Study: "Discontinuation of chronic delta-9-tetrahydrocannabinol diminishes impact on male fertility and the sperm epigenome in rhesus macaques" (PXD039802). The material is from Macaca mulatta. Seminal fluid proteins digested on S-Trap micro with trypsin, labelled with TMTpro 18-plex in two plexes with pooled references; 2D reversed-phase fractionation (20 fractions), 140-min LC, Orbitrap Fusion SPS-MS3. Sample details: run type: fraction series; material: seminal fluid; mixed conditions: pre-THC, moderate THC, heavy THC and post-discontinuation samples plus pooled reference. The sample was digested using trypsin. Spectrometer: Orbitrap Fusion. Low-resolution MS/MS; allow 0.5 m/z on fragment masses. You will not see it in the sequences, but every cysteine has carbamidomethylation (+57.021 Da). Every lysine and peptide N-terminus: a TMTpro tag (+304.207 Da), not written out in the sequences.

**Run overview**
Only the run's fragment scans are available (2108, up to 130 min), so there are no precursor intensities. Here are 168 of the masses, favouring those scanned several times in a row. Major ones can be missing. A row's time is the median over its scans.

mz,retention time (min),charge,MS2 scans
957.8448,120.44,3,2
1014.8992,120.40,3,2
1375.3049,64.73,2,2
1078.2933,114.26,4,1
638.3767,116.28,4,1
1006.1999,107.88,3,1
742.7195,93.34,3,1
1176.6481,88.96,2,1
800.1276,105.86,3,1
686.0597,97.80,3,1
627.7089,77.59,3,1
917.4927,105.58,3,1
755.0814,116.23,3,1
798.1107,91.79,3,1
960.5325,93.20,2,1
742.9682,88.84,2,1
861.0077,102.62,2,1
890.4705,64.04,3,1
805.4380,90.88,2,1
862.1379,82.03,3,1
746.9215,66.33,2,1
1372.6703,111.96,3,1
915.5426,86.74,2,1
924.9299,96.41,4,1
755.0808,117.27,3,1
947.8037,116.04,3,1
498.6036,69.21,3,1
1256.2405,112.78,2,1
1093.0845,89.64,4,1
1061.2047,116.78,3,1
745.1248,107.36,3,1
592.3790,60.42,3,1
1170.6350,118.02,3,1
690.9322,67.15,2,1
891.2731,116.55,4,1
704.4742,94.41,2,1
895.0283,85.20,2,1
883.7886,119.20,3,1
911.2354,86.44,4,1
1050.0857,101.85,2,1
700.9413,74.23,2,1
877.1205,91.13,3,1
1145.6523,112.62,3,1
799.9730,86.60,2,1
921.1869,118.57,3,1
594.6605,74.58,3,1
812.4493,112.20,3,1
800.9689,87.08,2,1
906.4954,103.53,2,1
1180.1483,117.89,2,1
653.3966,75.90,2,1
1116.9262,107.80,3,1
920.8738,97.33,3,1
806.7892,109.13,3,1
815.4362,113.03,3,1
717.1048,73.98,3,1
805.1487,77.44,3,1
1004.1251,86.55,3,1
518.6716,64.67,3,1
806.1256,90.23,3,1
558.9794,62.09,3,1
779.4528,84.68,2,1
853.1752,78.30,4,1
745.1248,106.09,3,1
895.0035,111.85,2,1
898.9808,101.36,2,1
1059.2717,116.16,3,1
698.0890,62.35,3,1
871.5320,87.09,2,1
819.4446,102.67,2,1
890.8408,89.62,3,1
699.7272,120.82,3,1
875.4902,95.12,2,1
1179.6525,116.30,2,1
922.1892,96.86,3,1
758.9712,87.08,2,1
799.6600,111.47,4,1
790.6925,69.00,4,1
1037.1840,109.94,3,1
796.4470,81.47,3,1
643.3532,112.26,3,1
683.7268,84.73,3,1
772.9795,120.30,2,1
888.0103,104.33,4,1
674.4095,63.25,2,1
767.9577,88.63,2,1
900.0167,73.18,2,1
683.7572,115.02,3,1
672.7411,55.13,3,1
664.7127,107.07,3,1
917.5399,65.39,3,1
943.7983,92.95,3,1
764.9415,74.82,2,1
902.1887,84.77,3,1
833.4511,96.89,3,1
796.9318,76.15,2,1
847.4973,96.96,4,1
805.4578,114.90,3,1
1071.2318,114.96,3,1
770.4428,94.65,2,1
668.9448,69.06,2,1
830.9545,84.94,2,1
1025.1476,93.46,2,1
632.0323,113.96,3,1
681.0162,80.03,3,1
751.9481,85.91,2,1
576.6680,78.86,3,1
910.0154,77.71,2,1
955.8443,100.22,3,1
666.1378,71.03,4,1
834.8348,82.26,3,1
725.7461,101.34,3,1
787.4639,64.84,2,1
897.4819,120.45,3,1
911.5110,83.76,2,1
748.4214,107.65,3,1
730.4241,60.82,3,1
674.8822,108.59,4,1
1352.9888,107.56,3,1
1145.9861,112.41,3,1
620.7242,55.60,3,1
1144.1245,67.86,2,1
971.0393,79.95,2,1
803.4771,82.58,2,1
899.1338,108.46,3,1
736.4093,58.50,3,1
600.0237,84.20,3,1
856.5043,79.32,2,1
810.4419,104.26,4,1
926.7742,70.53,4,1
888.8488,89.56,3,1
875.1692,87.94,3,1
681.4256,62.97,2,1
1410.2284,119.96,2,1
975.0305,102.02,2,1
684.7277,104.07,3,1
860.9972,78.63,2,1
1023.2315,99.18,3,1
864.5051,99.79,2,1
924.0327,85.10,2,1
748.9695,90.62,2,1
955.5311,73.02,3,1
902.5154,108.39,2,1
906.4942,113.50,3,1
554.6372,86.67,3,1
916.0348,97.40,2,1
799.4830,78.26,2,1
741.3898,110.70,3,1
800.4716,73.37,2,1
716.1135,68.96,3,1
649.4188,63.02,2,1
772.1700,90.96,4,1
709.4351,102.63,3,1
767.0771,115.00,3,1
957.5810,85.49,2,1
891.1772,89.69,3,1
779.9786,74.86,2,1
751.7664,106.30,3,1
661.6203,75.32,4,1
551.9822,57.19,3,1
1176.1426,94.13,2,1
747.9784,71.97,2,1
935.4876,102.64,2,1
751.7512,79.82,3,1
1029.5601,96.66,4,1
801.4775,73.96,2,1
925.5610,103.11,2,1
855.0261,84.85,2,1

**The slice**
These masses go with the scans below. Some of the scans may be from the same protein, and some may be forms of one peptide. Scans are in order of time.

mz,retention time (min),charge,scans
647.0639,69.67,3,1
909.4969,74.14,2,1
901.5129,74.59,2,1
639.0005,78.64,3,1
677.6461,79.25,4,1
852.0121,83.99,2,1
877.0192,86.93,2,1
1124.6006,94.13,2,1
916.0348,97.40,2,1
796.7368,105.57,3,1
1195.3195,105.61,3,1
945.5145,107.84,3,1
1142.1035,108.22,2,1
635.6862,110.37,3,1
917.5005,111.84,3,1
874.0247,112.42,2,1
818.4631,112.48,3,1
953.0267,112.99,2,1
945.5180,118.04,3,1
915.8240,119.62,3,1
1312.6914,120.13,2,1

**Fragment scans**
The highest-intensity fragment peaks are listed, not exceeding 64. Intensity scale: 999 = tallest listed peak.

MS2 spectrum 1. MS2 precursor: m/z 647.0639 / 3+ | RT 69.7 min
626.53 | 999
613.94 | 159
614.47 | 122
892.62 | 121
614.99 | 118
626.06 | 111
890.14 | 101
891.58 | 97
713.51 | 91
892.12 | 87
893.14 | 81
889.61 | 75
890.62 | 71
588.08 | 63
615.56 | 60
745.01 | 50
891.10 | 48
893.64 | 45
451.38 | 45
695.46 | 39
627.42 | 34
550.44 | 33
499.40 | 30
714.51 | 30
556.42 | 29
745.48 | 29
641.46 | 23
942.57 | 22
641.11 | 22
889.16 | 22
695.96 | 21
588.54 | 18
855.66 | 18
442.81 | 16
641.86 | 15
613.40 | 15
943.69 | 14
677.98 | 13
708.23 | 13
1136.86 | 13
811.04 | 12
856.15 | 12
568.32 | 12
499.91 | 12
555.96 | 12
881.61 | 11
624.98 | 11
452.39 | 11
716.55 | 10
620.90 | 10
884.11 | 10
Top candidate: KFINDYVK
Match confidence: 90%
Explained peaks: 451.38 y1 | 452.39 y1 iso1 | 499.40 b3^2 | 550.44 y2 | 556.42 b4^2 | 613.94 b5^2 | 713.51 y3 | 714.51 y3 iso1 | 745.01 b7^2 | 942.57 y5 | 943.69 y5 iso1

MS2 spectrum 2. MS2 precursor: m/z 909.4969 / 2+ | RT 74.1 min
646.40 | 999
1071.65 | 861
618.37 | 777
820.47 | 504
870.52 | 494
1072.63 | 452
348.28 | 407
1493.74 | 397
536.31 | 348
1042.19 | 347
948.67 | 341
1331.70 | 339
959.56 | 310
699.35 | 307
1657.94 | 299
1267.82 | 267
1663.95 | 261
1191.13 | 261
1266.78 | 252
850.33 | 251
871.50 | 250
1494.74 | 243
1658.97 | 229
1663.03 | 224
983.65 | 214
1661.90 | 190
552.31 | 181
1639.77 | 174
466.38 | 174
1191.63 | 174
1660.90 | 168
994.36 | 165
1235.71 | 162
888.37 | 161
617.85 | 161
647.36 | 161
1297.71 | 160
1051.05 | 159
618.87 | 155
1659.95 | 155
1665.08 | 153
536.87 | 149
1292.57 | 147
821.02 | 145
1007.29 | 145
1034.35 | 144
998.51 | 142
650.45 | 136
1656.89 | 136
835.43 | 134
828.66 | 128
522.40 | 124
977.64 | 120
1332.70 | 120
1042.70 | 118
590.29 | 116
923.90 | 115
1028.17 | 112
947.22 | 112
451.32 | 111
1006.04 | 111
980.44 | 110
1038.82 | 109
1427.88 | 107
Top candidate: SCPWLGYQAK
Match confidence: 90%
Explained peaks: 451.32 y1 | 522.40 y2 | 552.31 b2 | 650.45 y3 | 835.43 b4 | 870.52 y5 | 871.50 y5 iso1 | 948.67 b5 | 983.65 y6 | 1266.78 y8

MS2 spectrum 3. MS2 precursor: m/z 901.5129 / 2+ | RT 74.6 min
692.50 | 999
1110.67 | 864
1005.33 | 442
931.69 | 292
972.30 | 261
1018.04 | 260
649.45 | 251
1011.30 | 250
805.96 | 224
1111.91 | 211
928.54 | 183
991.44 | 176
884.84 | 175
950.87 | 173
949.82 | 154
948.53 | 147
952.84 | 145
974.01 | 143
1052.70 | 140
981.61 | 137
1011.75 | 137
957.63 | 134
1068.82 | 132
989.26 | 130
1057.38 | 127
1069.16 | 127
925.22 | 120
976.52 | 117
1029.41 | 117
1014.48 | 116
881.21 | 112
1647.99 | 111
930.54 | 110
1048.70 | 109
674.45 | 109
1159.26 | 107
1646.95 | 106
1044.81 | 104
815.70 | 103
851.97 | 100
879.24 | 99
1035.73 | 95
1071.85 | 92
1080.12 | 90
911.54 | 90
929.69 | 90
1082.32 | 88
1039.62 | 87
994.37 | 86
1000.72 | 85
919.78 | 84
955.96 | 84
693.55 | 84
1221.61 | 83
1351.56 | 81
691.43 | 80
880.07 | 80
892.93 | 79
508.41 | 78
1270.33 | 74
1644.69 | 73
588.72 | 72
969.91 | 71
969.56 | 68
Top candidate: NMVNTFVPSGK
Match confidence: 95%
Explained peaks: 508.41 y2 | 649.45 b3 | 674.45 y4-H2O | 692.50 y4 | 693.55 y4 iso1 | 1039.62 y7 | 1110.67 b7

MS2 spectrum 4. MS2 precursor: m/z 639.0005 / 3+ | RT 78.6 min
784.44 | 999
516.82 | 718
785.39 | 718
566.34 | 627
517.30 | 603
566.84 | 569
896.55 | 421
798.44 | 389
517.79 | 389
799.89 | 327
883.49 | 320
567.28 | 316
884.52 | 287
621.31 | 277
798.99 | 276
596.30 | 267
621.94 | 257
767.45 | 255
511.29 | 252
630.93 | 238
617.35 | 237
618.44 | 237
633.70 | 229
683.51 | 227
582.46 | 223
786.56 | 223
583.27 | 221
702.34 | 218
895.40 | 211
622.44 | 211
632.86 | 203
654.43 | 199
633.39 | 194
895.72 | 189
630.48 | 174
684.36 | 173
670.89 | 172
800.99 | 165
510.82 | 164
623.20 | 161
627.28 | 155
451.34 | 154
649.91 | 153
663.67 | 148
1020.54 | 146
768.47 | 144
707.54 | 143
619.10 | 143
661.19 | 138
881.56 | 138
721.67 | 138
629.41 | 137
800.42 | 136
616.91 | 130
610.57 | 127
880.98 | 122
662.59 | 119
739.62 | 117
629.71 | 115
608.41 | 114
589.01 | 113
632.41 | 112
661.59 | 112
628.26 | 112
Top candidate: MMSLQHVTTPYFR
Match confidence: 99%
Explained peaks: 510.82 y8^2 | 516.82 b6^2 | 566.34 b7^2 | 582.46 y4 | 616.91 b8^2 | 654.43 b3 | 683.51 y5 | 767.45 b4 | 768.47 b4 iso1 | 784.44 y6 | 883.49 y7 | 895.40 b5 | 1020.54 y8

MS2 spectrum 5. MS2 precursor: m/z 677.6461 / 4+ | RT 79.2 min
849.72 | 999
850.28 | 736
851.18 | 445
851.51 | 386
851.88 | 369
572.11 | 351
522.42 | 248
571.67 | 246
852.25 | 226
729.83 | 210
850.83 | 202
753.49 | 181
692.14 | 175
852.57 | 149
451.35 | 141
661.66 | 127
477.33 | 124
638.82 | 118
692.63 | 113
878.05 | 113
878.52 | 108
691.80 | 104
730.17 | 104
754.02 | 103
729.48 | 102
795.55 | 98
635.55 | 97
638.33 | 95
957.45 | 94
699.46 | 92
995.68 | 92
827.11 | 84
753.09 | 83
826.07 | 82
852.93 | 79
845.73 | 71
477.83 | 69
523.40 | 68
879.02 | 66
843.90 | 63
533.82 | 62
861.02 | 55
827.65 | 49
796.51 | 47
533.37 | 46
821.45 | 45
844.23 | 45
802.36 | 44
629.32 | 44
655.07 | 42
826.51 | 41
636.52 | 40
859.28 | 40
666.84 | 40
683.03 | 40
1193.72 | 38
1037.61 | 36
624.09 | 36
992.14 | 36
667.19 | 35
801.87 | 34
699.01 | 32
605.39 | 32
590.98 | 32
Top candidate: TKDLLFRDDTVCLAK
Match confidence: 99%
Explained peaks: 451.35 y1 | 477.33 b3^2 | 522.42 y2 | 523.40 y2 iso1 | 572.11 b9^3 | 635.55 y3 | 636.52 y3 iso1 | 691.80 y9^2 or b12^3 | 753.49 b14^3 | 795.55 y4 | 796.51 y4 iso1 | 878.05 y12^2 | 957.45 b11^2 | 995.68 y6

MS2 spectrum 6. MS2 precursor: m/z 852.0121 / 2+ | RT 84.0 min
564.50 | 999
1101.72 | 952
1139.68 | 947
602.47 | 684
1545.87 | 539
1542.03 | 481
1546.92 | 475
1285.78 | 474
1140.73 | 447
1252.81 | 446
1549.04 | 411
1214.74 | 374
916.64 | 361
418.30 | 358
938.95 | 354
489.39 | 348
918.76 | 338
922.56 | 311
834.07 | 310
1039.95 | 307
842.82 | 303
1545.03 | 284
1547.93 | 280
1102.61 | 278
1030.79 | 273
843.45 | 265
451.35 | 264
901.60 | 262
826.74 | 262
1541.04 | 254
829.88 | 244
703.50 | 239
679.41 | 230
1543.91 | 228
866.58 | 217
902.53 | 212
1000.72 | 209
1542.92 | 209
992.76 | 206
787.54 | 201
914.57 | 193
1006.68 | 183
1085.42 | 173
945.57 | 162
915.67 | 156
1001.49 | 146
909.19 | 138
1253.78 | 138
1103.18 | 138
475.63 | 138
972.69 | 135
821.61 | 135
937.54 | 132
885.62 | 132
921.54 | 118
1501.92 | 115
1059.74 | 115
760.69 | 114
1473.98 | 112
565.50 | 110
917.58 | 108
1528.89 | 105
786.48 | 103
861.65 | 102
Top candidate: LAITGTYDLK
Match confidence: 99%
Explained peaks: 418.30 b1 | 451.35 y1 | 489.39 b2 | 564.50 y2 | 565.50 y2 iso1 | 602.47 b3 | 679.41 y3 | 703.50 b4 | 760.69 b5 | 842.82 precursor-H2O^2 | 861.65 b6 | 1000.72 y6 | 1006.68 b7-H2O | 1101.72 y7 | 1102.61 y7 iso1 | 1139.68 b8 | 1140.73 b8 iso1 | 1214.74 y8 | 1252.81 b9 | 1253.78 b9 iso1 | 1285.78 y9

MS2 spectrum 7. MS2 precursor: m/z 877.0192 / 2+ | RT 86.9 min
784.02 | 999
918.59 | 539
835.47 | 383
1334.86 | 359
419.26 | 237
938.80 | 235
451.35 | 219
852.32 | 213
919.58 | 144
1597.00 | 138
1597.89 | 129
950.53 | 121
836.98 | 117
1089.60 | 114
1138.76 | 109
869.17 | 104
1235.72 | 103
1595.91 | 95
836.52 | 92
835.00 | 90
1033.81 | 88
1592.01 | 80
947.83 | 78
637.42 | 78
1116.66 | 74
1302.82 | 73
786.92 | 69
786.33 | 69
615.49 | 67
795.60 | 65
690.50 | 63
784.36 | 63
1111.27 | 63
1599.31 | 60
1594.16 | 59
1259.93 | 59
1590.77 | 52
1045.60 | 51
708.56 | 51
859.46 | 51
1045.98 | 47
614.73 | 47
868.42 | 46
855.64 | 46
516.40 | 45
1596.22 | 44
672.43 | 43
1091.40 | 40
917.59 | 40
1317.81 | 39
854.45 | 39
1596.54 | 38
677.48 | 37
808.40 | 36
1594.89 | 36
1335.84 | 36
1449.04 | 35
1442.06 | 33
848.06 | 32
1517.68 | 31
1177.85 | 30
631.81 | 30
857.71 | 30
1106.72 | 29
Top candidate: NPVGYPLAWK
Match confidence: 99%
Explained peaks: 419.26 b1 | 451.35 y1 | 516.40 b2 | 615.49 b3 | 637.42 y2 | 672.43 b4 | 690.50 y3-H2O | 708.56 y3 | 835.47 b5 | 836.52 b5 iso1 | 918.59 y5 | 919.58 y5 iso1 | 1045.60 b7 | 1116.66 b8 | 1138.76 y7 | 1302.82 b9 | 1317.81 y9-NH3 | 1334.86 y9 | 1335.84 y9 iso1

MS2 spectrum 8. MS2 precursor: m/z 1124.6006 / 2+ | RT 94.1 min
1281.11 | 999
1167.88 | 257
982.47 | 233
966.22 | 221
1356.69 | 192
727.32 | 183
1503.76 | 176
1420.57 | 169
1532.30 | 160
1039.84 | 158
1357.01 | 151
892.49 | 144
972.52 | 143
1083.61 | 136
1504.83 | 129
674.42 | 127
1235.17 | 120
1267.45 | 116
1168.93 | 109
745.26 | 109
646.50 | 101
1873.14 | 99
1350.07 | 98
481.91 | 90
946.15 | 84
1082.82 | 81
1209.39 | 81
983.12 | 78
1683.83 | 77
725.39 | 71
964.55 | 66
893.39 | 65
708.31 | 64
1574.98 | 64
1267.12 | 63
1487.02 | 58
Top candidate: AGLQAFFQVQECNK
Match confidence: 99%
Explained peaks: 646.50 a4 | 674.42 b4 | 708.31 y3-NH3 | 725.39 y3 | 727.32 b5-H2O | 745.26 b5 | 892.49 b6 | 893.39 b6 iso1 | 964.55 y5-H2O | 982.47 y5 | 1039.84 b7 | 1167.88 b8 | 1168.93 b8 iso1 | 1209.39 y7 | 1356.69 y8 | 1503.76 y9 | 1504.83 y9 iso1 | 1574.98 y10 | 1683.83 b12 | 1873.14 y13

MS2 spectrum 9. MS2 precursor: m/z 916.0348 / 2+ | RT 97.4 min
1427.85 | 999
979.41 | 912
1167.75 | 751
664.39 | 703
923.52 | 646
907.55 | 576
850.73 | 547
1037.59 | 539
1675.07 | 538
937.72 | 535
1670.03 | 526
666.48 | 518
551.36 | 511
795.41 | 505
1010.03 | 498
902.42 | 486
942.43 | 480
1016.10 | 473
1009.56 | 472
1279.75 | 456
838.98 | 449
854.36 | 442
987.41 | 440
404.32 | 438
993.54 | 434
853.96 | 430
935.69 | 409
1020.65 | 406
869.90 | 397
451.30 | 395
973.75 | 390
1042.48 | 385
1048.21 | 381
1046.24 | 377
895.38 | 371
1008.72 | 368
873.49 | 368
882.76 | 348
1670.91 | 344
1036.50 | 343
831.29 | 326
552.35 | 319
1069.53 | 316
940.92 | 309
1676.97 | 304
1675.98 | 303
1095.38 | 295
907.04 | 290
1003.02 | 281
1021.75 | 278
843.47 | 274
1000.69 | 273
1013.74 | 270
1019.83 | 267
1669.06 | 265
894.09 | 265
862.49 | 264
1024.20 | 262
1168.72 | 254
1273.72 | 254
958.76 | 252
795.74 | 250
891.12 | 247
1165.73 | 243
Top candidate: VFLMIEQNTK
Match confidence: 99%
Explained peaks: 404.32 b1 | 451.30 y1 | 551.36 b2 | 664.39 b3 | 666.48 y3 | 795.41 b4 | 907.04 precursor-H2O^2 | 923.52 y5 | 1036.50 y6 | 1037.59 b6 | 1165.73 b7 | 1167.75 y7 | 1168.72 y7 iso1 | 1279.75 b8 | 1427.85 y9

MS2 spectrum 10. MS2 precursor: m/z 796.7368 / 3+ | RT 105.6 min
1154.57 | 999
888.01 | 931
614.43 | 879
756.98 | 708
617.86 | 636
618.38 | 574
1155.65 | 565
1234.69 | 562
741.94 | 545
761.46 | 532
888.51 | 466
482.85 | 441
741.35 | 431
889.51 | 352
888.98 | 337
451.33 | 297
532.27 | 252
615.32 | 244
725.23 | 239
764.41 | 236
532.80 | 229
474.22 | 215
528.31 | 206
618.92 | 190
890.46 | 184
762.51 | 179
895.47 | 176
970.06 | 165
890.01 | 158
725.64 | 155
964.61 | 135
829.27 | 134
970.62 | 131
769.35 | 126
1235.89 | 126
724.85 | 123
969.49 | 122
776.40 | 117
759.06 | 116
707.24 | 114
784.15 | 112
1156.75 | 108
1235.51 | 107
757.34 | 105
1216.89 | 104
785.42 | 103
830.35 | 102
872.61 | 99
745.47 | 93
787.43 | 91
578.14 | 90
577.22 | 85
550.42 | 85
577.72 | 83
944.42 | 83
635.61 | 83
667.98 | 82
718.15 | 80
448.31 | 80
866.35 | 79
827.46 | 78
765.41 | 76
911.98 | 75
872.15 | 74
Top candidate: DCAIMCVPTFQFYK
Match confidence: 99%
Explained peaks: 448.31 b5^2 | 451.33 y1 | 577.72 b7^2 | 614.43 y2 | 615.32 y2 iso1 | 617.86 y7^2 | 741.35 b10-H2O^2 | 761.46 y3 | 762.51 y3 iso1 | 764.41 b4 | 765.41 b4 iso1 | 888.01 b12^2 | 889.51 y4 | 895.47 b5 | 969.49 b13^2 | 1154.57 b7 | 1155.65 b7 iso1 | 1234.69 y7 | 1235.51 y7 iso1

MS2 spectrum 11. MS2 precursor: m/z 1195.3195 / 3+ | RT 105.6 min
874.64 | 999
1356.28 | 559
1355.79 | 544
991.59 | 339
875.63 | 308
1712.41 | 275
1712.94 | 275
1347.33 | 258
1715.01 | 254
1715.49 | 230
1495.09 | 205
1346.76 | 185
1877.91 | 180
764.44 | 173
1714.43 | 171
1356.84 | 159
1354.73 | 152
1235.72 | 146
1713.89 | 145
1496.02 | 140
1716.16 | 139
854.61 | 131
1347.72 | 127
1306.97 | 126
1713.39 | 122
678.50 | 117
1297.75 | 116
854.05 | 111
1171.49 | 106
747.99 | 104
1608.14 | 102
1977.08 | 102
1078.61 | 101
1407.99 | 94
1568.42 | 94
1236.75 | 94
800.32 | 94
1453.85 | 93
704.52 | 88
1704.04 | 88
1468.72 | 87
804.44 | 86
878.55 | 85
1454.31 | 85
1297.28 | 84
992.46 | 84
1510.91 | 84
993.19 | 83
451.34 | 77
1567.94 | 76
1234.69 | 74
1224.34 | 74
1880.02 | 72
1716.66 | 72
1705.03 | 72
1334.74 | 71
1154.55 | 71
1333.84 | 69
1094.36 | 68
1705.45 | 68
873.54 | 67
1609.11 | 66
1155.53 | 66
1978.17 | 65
Top candidate: TTQENISFENMYDVLSTKPVLNK
Match confidence: 99%
Explained peaks: 451.34 y1 | 678.50 y3 | 704.52 y7^2 | 747.99 y8^2 | 764.44 b4 | 800.32 b11^2 | 854.05 y10^2 | 874.64 y5 | 875.63 y5 iso1 | 878.55 b5 | 991.59 b6 | 992.46 b6 iso1 | 993.19 y12^2 | 1078.61 b7 | 1297.28 y17^2 | 1306.97 y6 | 1346.76 b18-H2O^2 | 1354.73 b9 | 1355.79 b18^2 | 1407.99 y7 | 1453.85 b20^2 | 1468.72 b10 | 1495.09 y8 | 1496.02 y8 iso1 | 1608.14 y9 | 1609.11 y9 iso1 | 1877.91 b13 | 1977.08 b14 | 1978.17 b14 iso1

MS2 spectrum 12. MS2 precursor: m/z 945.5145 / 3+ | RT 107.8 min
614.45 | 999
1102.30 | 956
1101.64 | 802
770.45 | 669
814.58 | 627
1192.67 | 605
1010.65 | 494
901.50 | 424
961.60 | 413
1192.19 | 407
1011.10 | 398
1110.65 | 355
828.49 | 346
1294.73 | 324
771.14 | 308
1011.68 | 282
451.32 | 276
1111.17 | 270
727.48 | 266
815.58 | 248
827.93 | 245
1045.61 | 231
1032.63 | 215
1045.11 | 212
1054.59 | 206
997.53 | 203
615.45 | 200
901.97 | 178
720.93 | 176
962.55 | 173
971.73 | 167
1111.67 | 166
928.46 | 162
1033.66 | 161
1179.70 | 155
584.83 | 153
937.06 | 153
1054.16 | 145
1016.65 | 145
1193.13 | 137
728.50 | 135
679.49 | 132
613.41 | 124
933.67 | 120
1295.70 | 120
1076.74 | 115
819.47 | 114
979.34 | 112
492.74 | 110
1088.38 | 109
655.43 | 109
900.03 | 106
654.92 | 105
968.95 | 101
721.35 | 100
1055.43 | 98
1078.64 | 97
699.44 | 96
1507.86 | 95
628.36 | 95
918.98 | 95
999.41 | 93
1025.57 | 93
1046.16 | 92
Top candidate: GTHVDLGLASANVDFAFSLYK isolated at M+1
Match confidence: 90%
Explained peaks: 451.32 y1 | 492.74 b7^2 | 584.83 b9^2 | 614.45 y2 | 615.45 y2 iso1 | 628.36 b10^2 | 654.92 b11-H2O^2 | 699.44 b4 | 720.93 b12^2 | 727.48 y3 | 728.50 y3 iso1 | 770.45 b13^2 | 814.58 y4 | 815.58 y4 iso1 | 827.93 b14^2 | 901.50 b15^2 | 937.06 b16^2 | 961.60 y5 | 962.55 y5 iso1 | 1010.65 y16^2 or b17^2 | 1032.63 y6 | 1033.66 y6 iso1 | 1045.11 b18-H2O^2 | 1054.16 b18^2 | 1101.64 b19-H2O^2 | 1110.65 b19^2 | 1179.70 y7 | 1192.19 b20^2 | 1294.73 y8 | 1295.70 y8 iso1 | 1507.86 y10

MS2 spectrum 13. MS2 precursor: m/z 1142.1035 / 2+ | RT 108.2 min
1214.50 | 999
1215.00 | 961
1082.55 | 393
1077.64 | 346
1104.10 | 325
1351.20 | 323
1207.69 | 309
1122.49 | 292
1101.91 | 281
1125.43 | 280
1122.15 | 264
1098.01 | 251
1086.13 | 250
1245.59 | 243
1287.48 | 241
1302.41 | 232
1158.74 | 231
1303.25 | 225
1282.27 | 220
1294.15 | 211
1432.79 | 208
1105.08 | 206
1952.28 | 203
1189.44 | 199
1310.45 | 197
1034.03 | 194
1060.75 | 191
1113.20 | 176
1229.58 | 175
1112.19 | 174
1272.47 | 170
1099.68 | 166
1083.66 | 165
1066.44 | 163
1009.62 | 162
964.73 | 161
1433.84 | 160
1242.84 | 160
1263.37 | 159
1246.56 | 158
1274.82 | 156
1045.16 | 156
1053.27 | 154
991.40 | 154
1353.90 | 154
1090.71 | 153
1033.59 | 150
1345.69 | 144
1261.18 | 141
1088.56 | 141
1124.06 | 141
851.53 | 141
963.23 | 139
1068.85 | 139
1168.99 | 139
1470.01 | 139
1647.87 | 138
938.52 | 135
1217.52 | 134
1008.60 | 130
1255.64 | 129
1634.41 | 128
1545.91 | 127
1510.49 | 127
Top candidate: AFNTISAWALQSGALDASR
Match confidence: 90%
Explained peaks: 851.53 b5 | 938.52 b6 | 1009.62 b7 | 1088.56 y11 | 1274.82 y12 | 1345.69 y13 | 1432.79 y14 | 1433.84 y14 iso1 | 1545.91 y15

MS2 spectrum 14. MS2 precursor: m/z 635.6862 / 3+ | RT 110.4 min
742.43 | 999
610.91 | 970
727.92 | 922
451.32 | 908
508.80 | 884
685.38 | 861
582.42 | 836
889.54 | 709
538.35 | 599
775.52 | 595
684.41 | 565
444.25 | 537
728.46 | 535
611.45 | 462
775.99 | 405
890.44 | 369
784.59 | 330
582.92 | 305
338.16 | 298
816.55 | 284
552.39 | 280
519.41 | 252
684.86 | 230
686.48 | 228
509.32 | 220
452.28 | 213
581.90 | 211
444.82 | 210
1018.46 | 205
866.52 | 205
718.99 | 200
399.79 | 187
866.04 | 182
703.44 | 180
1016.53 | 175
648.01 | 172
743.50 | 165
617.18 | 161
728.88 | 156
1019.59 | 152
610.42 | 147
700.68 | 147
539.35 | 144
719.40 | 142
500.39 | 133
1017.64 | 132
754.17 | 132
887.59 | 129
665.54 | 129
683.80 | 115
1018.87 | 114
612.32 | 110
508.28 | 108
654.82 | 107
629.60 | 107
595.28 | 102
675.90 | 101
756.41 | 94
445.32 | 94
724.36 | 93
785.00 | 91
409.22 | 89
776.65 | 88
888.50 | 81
Top candidate: ITPSLAEFGFSLYR
Match confidence: 99%
Explained peaks: 338.16 y2 | 451.32 y3 | 452.28 y3 iso1 | 508.80 b7^2 | 519.41 b2 | 538.35 y4 | 539.35 y4 iso1 | 582.42 b8^2 | 610.91 b9^2 | 684.41 b10^2 | 685.38 y5 | 686.48 y5 iso1 | 703.44 b4 | 727.92 b11^2 | 742.43 y6 | 743.50 y6 iso1 | 775.52 b12-H2O^2 | 784.59 b12^2 | 816.55 b5 | 866.04 b13^2 | 887.59 b6 | 888.50 b6 iso1 | 889.54 y7 | 890.44 y7 iso1 | 1018.46 y8

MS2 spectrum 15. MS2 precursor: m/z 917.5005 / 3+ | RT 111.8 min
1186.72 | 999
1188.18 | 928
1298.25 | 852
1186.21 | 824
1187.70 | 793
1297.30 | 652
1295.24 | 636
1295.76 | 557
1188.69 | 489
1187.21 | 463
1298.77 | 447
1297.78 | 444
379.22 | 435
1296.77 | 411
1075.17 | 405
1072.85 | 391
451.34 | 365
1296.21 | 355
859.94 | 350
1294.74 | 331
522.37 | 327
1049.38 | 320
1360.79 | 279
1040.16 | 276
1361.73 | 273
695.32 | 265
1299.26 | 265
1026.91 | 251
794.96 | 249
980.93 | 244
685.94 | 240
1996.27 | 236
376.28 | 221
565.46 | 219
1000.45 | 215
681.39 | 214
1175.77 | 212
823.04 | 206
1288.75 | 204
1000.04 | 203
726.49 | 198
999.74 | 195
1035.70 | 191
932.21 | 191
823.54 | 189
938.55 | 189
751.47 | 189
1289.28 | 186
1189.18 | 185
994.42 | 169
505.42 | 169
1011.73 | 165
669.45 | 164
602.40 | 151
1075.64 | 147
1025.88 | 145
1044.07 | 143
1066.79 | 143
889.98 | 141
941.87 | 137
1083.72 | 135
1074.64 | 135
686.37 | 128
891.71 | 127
Top candidate: APECPAGFVRPPLIIFSVDGFR isolated at M+1
Match confidence: 55%
Explained peaks: 376.28 b1 | 379.22 y3 | 602.40 b3 | 695.32 b10^2 | 994.42 y18^2 | 1035.70 b16^2 | 1074.64 y19^2 | 1186.21 b19^2 | 1360.79 y12 | 1361.73 y12 iso1

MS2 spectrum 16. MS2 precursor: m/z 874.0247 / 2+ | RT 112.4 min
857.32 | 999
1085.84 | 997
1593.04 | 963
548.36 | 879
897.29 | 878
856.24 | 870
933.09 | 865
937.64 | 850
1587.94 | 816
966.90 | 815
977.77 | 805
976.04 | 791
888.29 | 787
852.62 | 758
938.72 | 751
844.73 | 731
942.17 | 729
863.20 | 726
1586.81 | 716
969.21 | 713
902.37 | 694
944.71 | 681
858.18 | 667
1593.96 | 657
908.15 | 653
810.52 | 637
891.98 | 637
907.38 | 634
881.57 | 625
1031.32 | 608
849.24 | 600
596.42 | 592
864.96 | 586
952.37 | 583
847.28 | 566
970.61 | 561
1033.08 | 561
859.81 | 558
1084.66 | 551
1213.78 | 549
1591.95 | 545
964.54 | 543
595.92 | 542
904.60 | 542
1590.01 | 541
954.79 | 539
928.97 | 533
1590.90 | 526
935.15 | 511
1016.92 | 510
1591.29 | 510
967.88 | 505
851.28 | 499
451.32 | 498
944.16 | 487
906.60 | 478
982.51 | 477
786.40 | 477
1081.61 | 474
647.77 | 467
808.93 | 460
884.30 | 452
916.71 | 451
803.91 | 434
Top candidate: TQEFPGILVLIGR
Match confidence: 90%
Explained peaks: 810.52 b4 | 864.96 precursor-H2O^2 | 907.38 b5 | 937.64 y9 | 964.54 b6 | 1084.66 y10 | 1213.78 y11

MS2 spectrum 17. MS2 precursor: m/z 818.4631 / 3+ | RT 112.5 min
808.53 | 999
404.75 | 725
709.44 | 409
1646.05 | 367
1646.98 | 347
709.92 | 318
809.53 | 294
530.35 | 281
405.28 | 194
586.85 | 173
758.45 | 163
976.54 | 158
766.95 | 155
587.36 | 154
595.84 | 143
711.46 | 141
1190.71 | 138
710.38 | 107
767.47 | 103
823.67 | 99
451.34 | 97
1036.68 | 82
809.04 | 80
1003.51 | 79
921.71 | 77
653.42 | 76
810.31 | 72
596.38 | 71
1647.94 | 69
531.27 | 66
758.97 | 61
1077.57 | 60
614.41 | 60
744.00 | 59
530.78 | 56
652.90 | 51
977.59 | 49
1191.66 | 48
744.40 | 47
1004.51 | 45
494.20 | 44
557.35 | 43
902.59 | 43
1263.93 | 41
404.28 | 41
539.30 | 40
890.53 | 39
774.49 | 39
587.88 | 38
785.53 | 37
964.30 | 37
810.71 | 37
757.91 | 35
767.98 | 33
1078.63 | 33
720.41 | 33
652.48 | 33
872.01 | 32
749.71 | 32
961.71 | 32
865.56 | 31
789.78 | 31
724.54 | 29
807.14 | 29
Top candidate: GPAPWYTINLDLPPYK
Match confidence: 99%
Explained peaks: 404.75 y4^2 | 451.34 y1 | 530.35 b3 | 586.85 b8-H2O^2 | 595.84 b8^2 | 614.41 y2 | 652.90 b9^2 | 709.44 b10^2 | 711.46 y3 | 757.91 b11-H2O^2 | 766.95 b11^2 | 785.53 a5 | 808.53 y4 | 823.67 b12^2 | 872.01 b13^2 | 921.71 y5 | 976.54 b6 | 977.59 b6 iso1 | 1036.68 y6 | 1077.57 b7 | 1078.63 b7 iso1 | 1190.71 b8 | 1191.66 b8 iso1 | 1646.05 b12 | 1646.98 b12 iso1

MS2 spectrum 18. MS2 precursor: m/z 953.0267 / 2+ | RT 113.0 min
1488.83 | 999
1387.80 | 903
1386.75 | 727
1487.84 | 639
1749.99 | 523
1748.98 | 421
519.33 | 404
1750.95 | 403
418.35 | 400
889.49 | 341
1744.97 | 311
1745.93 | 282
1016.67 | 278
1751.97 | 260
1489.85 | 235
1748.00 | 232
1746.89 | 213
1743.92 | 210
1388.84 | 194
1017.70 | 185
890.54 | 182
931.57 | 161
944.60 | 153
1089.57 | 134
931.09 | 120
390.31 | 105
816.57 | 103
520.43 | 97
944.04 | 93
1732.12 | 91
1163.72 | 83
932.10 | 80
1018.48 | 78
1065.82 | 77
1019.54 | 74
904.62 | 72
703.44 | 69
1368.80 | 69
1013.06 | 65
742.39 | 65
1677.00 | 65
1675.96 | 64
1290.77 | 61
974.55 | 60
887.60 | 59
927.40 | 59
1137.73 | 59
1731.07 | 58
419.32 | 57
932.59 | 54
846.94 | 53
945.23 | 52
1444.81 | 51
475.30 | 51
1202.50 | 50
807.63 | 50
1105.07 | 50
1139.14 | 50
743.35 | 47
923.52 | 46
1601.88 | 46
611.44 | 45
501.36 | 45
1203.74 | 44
The same neutral mass as scan 14, at another charge, but 3 min later. Recurring here: scan 14's b2, b4, b5, b6, y6 and y7.
Top candidate: ITPSLAEFGFSLYR
Match confidence: 99%
Explained peaks: 390.31 a1 | 418.35 b1 | 419.32 b1 iso1 | 501.36 b2-H2O | 519.33 b2 | 520.43 b2 iso1 | 703.44 b4 | 742.39 y6 | 816.57 b5 | 887.60 b6 | 889.49 y7 | 890.54 y7 iso1 | 944.04 precursor-H2O^2 | 1016.67 b7 | 1017.70 b7 iso1 | 1089.57 y9 | 1163.72 b8 | 1368.80 y12-H2O | 1386.75 y12 | 1487.84 y13 | 1731.07 b13

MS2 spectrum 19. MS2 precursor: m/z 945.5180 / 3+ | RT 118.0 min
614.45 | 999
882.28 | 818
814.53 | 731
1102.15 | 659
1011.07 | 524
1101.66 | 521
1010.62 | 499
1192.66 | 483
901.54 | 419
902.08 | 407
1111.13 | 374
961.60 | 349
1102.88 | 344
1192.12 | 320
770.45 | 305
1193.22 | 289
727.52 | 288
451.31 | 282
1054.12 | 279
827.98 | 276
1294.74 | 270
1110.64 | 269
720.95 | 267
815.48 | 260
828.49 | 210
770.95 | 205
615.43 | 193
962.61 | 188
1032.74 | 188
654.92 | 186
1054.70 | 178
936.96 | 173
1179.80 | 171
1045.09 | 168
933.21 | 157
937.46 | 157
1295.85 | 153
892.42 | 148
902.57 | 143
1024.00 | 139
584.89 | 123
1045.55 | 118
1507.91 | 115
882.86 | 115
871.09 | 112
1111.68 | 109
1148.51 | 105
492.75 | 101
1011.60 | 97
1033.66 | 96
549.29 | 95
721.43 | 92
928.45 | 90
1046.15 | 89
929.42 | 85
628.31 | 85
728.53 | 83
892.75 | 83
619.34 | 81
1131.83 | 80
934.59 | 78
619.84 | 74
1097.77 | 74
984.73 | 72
Top candidate: GTHVDLGLASANVDFAFSLYK isolated at M+1
Match confidence: 90%
Explained peaks: 451.31 y1 | 492.75 b7^2 | 549.29 b8^2 | 584.89 b9^2 | 614.45 y2 | 615.43 y2 iso1 | 619.34 b10-H2O^2 | 628.31 b10^2 | 654.92 b11-H2O^2 | 720.95 b12^2 | 727.52 y3 | 728.53 y3 iso1 | 770.45 b13^2 | 814.53 y4 | 815.48 y4 iso1 | 827.98 b14^2 | 892.75 b15-H2O^2 | 901.54 b15^2 | 936.96 b16^2 | 961.60 y5 | 962.61 y5 iso1 | 984.73 b7 | 1010.62 y16^2 or b17^2 | 1032.74 y6 | 1033.66 y6 iso1 | 1045.09 b18-H2O^2 | 1054.12 b18^2 | 1097.77 b8 | 1101.66 b19-H2O^2 | 1110.64 b19^2 | 1179.80 y7 | 1192.12 b20^2 | 1294.74 y8 | 1295.85 y8 iso1 | 1507.91 y10

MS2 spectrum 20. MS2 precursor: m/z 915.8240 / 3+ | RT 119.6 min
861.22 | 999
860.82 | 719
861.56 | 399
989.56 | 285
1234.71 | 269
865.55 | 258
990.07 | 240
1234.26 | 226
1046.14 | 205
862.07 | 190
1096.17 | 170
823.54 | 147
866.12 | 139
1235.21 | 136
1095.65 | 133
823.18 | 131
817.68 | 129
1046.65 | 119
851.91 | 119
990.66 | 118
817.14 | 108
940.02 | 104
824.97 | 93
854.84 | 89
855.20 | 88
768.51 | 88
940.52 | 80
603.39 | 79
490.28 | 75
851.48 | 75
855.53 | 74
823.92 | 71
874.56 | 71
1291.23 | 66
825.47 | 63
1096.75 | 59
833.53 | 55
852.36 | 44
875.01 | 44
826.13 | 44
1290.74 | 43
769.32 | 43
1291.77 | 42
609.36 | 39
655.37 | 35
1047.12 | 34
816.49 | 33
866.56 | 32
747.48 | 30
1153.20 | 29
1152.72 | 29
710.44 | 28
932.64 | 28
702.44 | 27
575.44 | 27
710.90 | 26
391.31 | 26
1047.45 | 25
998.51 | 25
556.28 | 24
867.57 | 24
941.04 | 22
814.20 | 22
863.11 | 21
Top candidate: ITDLIEDLDSQTVMVLVNYIF
Match confidence: 90%
Explained peaks: 768.51 y6 | 769.32 y6 iso1 | 824.97 b12^2 | 860.82 b5 | 940.02 b14^2 | 989.56 b15^2 or b6 | 1046.14 b16^2 | 1095.65 b17^2 | 1234.26 b19^2

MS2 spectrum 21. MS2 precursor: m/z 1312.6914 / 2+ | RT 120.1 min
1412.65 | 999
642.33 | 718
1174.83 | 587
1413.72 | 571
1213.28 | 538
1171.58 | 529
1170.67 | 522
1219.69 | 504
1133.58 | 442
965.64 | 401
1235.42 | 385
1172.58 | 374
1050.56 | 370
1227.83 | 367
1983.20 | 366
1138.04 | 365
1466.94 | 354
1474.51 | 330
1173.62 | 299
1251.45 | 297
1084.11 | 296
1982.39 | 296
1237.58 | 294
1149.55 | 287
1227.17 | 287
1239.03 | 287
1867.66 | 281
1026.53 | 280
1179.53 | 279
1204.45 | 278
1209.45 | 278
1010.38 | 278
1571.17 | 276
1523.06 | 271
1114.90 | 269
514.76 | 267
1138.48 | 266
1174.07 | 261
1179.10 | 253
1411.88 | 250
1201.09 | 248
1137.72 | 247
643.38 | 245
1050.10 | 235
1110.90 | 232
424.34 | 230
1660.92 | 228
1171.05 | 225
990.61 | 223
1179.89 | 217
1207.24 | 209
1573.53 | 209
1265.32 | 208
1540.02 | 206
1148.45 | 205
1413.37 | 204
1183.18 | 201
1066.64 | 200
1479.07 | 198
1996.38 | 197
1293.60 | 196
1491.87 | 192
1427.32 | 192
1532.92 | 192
Top candidate: unidentified

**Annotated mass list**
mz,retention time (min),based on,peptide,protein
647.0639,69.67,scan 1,KFINDYVK,Serpin domain-containing protein (A0A5K1UMZ5)
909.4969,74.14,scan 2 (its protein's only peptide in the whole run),SCPWLGYQAK,LIPI (rests on one peptide)
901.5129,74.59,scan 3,NMVNTFVPSGK,ASAH1
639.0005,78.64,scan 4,MMSLQHVTTPYFR,Serpin domain-containing protein (A0A5K1UMZ5)
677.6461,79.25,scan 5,TKDLLFRDDTVCLAK,Serotransferrin (F7DHR8)
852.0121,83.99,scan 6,LAITGTYDLK,SERPINA1
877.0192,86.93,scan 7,NPVGYPLAWK,ERAP1
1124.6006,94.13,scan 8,AGLQAFFQVQECNK,Ceruloplasmin (F7GFB4)
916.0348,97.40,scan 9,VFLMIEQNTK,SERPINA1
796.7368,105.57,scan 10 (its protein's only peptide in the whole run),DCAIMCVPTFQFYK,TXNDC2 (rests on one peptide)
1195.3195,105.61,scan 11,TTQENISFENMYDVLSTKPVLNK,ASAH1
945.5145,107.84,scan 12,GTHVDLGLASANVDFAFSLYK isolated at M+1,Serpin domain-containing protein (A0A5K1UMZ5)
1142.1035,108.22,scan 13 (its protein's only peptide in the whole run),AFNTISAWALQSGALDASR,STEAP4 (rests on one peptide)
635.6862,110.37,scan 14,ITPSLAEFGFSLYR,SERPINA1
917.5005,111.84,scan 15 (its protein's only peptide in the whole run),APECPAGFVRPPLIIFSVDGFR isolated at M+1 (uncertain),"ENPP2, if the peptide is right (rests on one peptide)"
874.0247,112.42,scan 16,TQEFPGILVLIGR,ERAP1
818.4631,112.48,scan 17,GPAPWYTINLDLPPYK,ASAH1
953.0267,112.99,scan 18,ITPSLAEFGFSLYR,SERPINA1
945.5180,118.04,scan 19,GTHVDLGLASANVDFAFSLYK isolated at M+1,Serpin domain-containing protein (A0A5K1UMZ5)
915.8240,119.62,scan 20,ITDLIEDLDSQTVMVLVNYIF,Serpin domain-containing protein (A0A5K1UMZ5)
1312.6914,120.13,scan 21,no label,-

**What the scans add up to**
- Scans 1, 4, 12, 19 and 20: 4 peptides of Serpin domain-containing protein (EGK_18506, A0A5K1UMZ5). These scans cover residues 67-87, 203-210, 217-237 and 268-280 of its 448 residues.
- Scans 3, 11 and 17: 3 peptides of Acid ceramidase (ASAH1, F6S5E6). These scans cover residues 61-76, 98-108 and 360-382 of its 411 residues.
- Scans 6, 9, 14 and 18: 3 peptides of Alpha-1-antitrypsin (SERPINA1, F6U0C8). These scans cover residues 90-103, 355-364 and 435-444 of its 458 residues.
- Scans 7 and 16: 2 peptides of Aminopeptidase (ERAP1, A0A1D5Q8U0). These scans cover residues 829-851 of its 941 residues.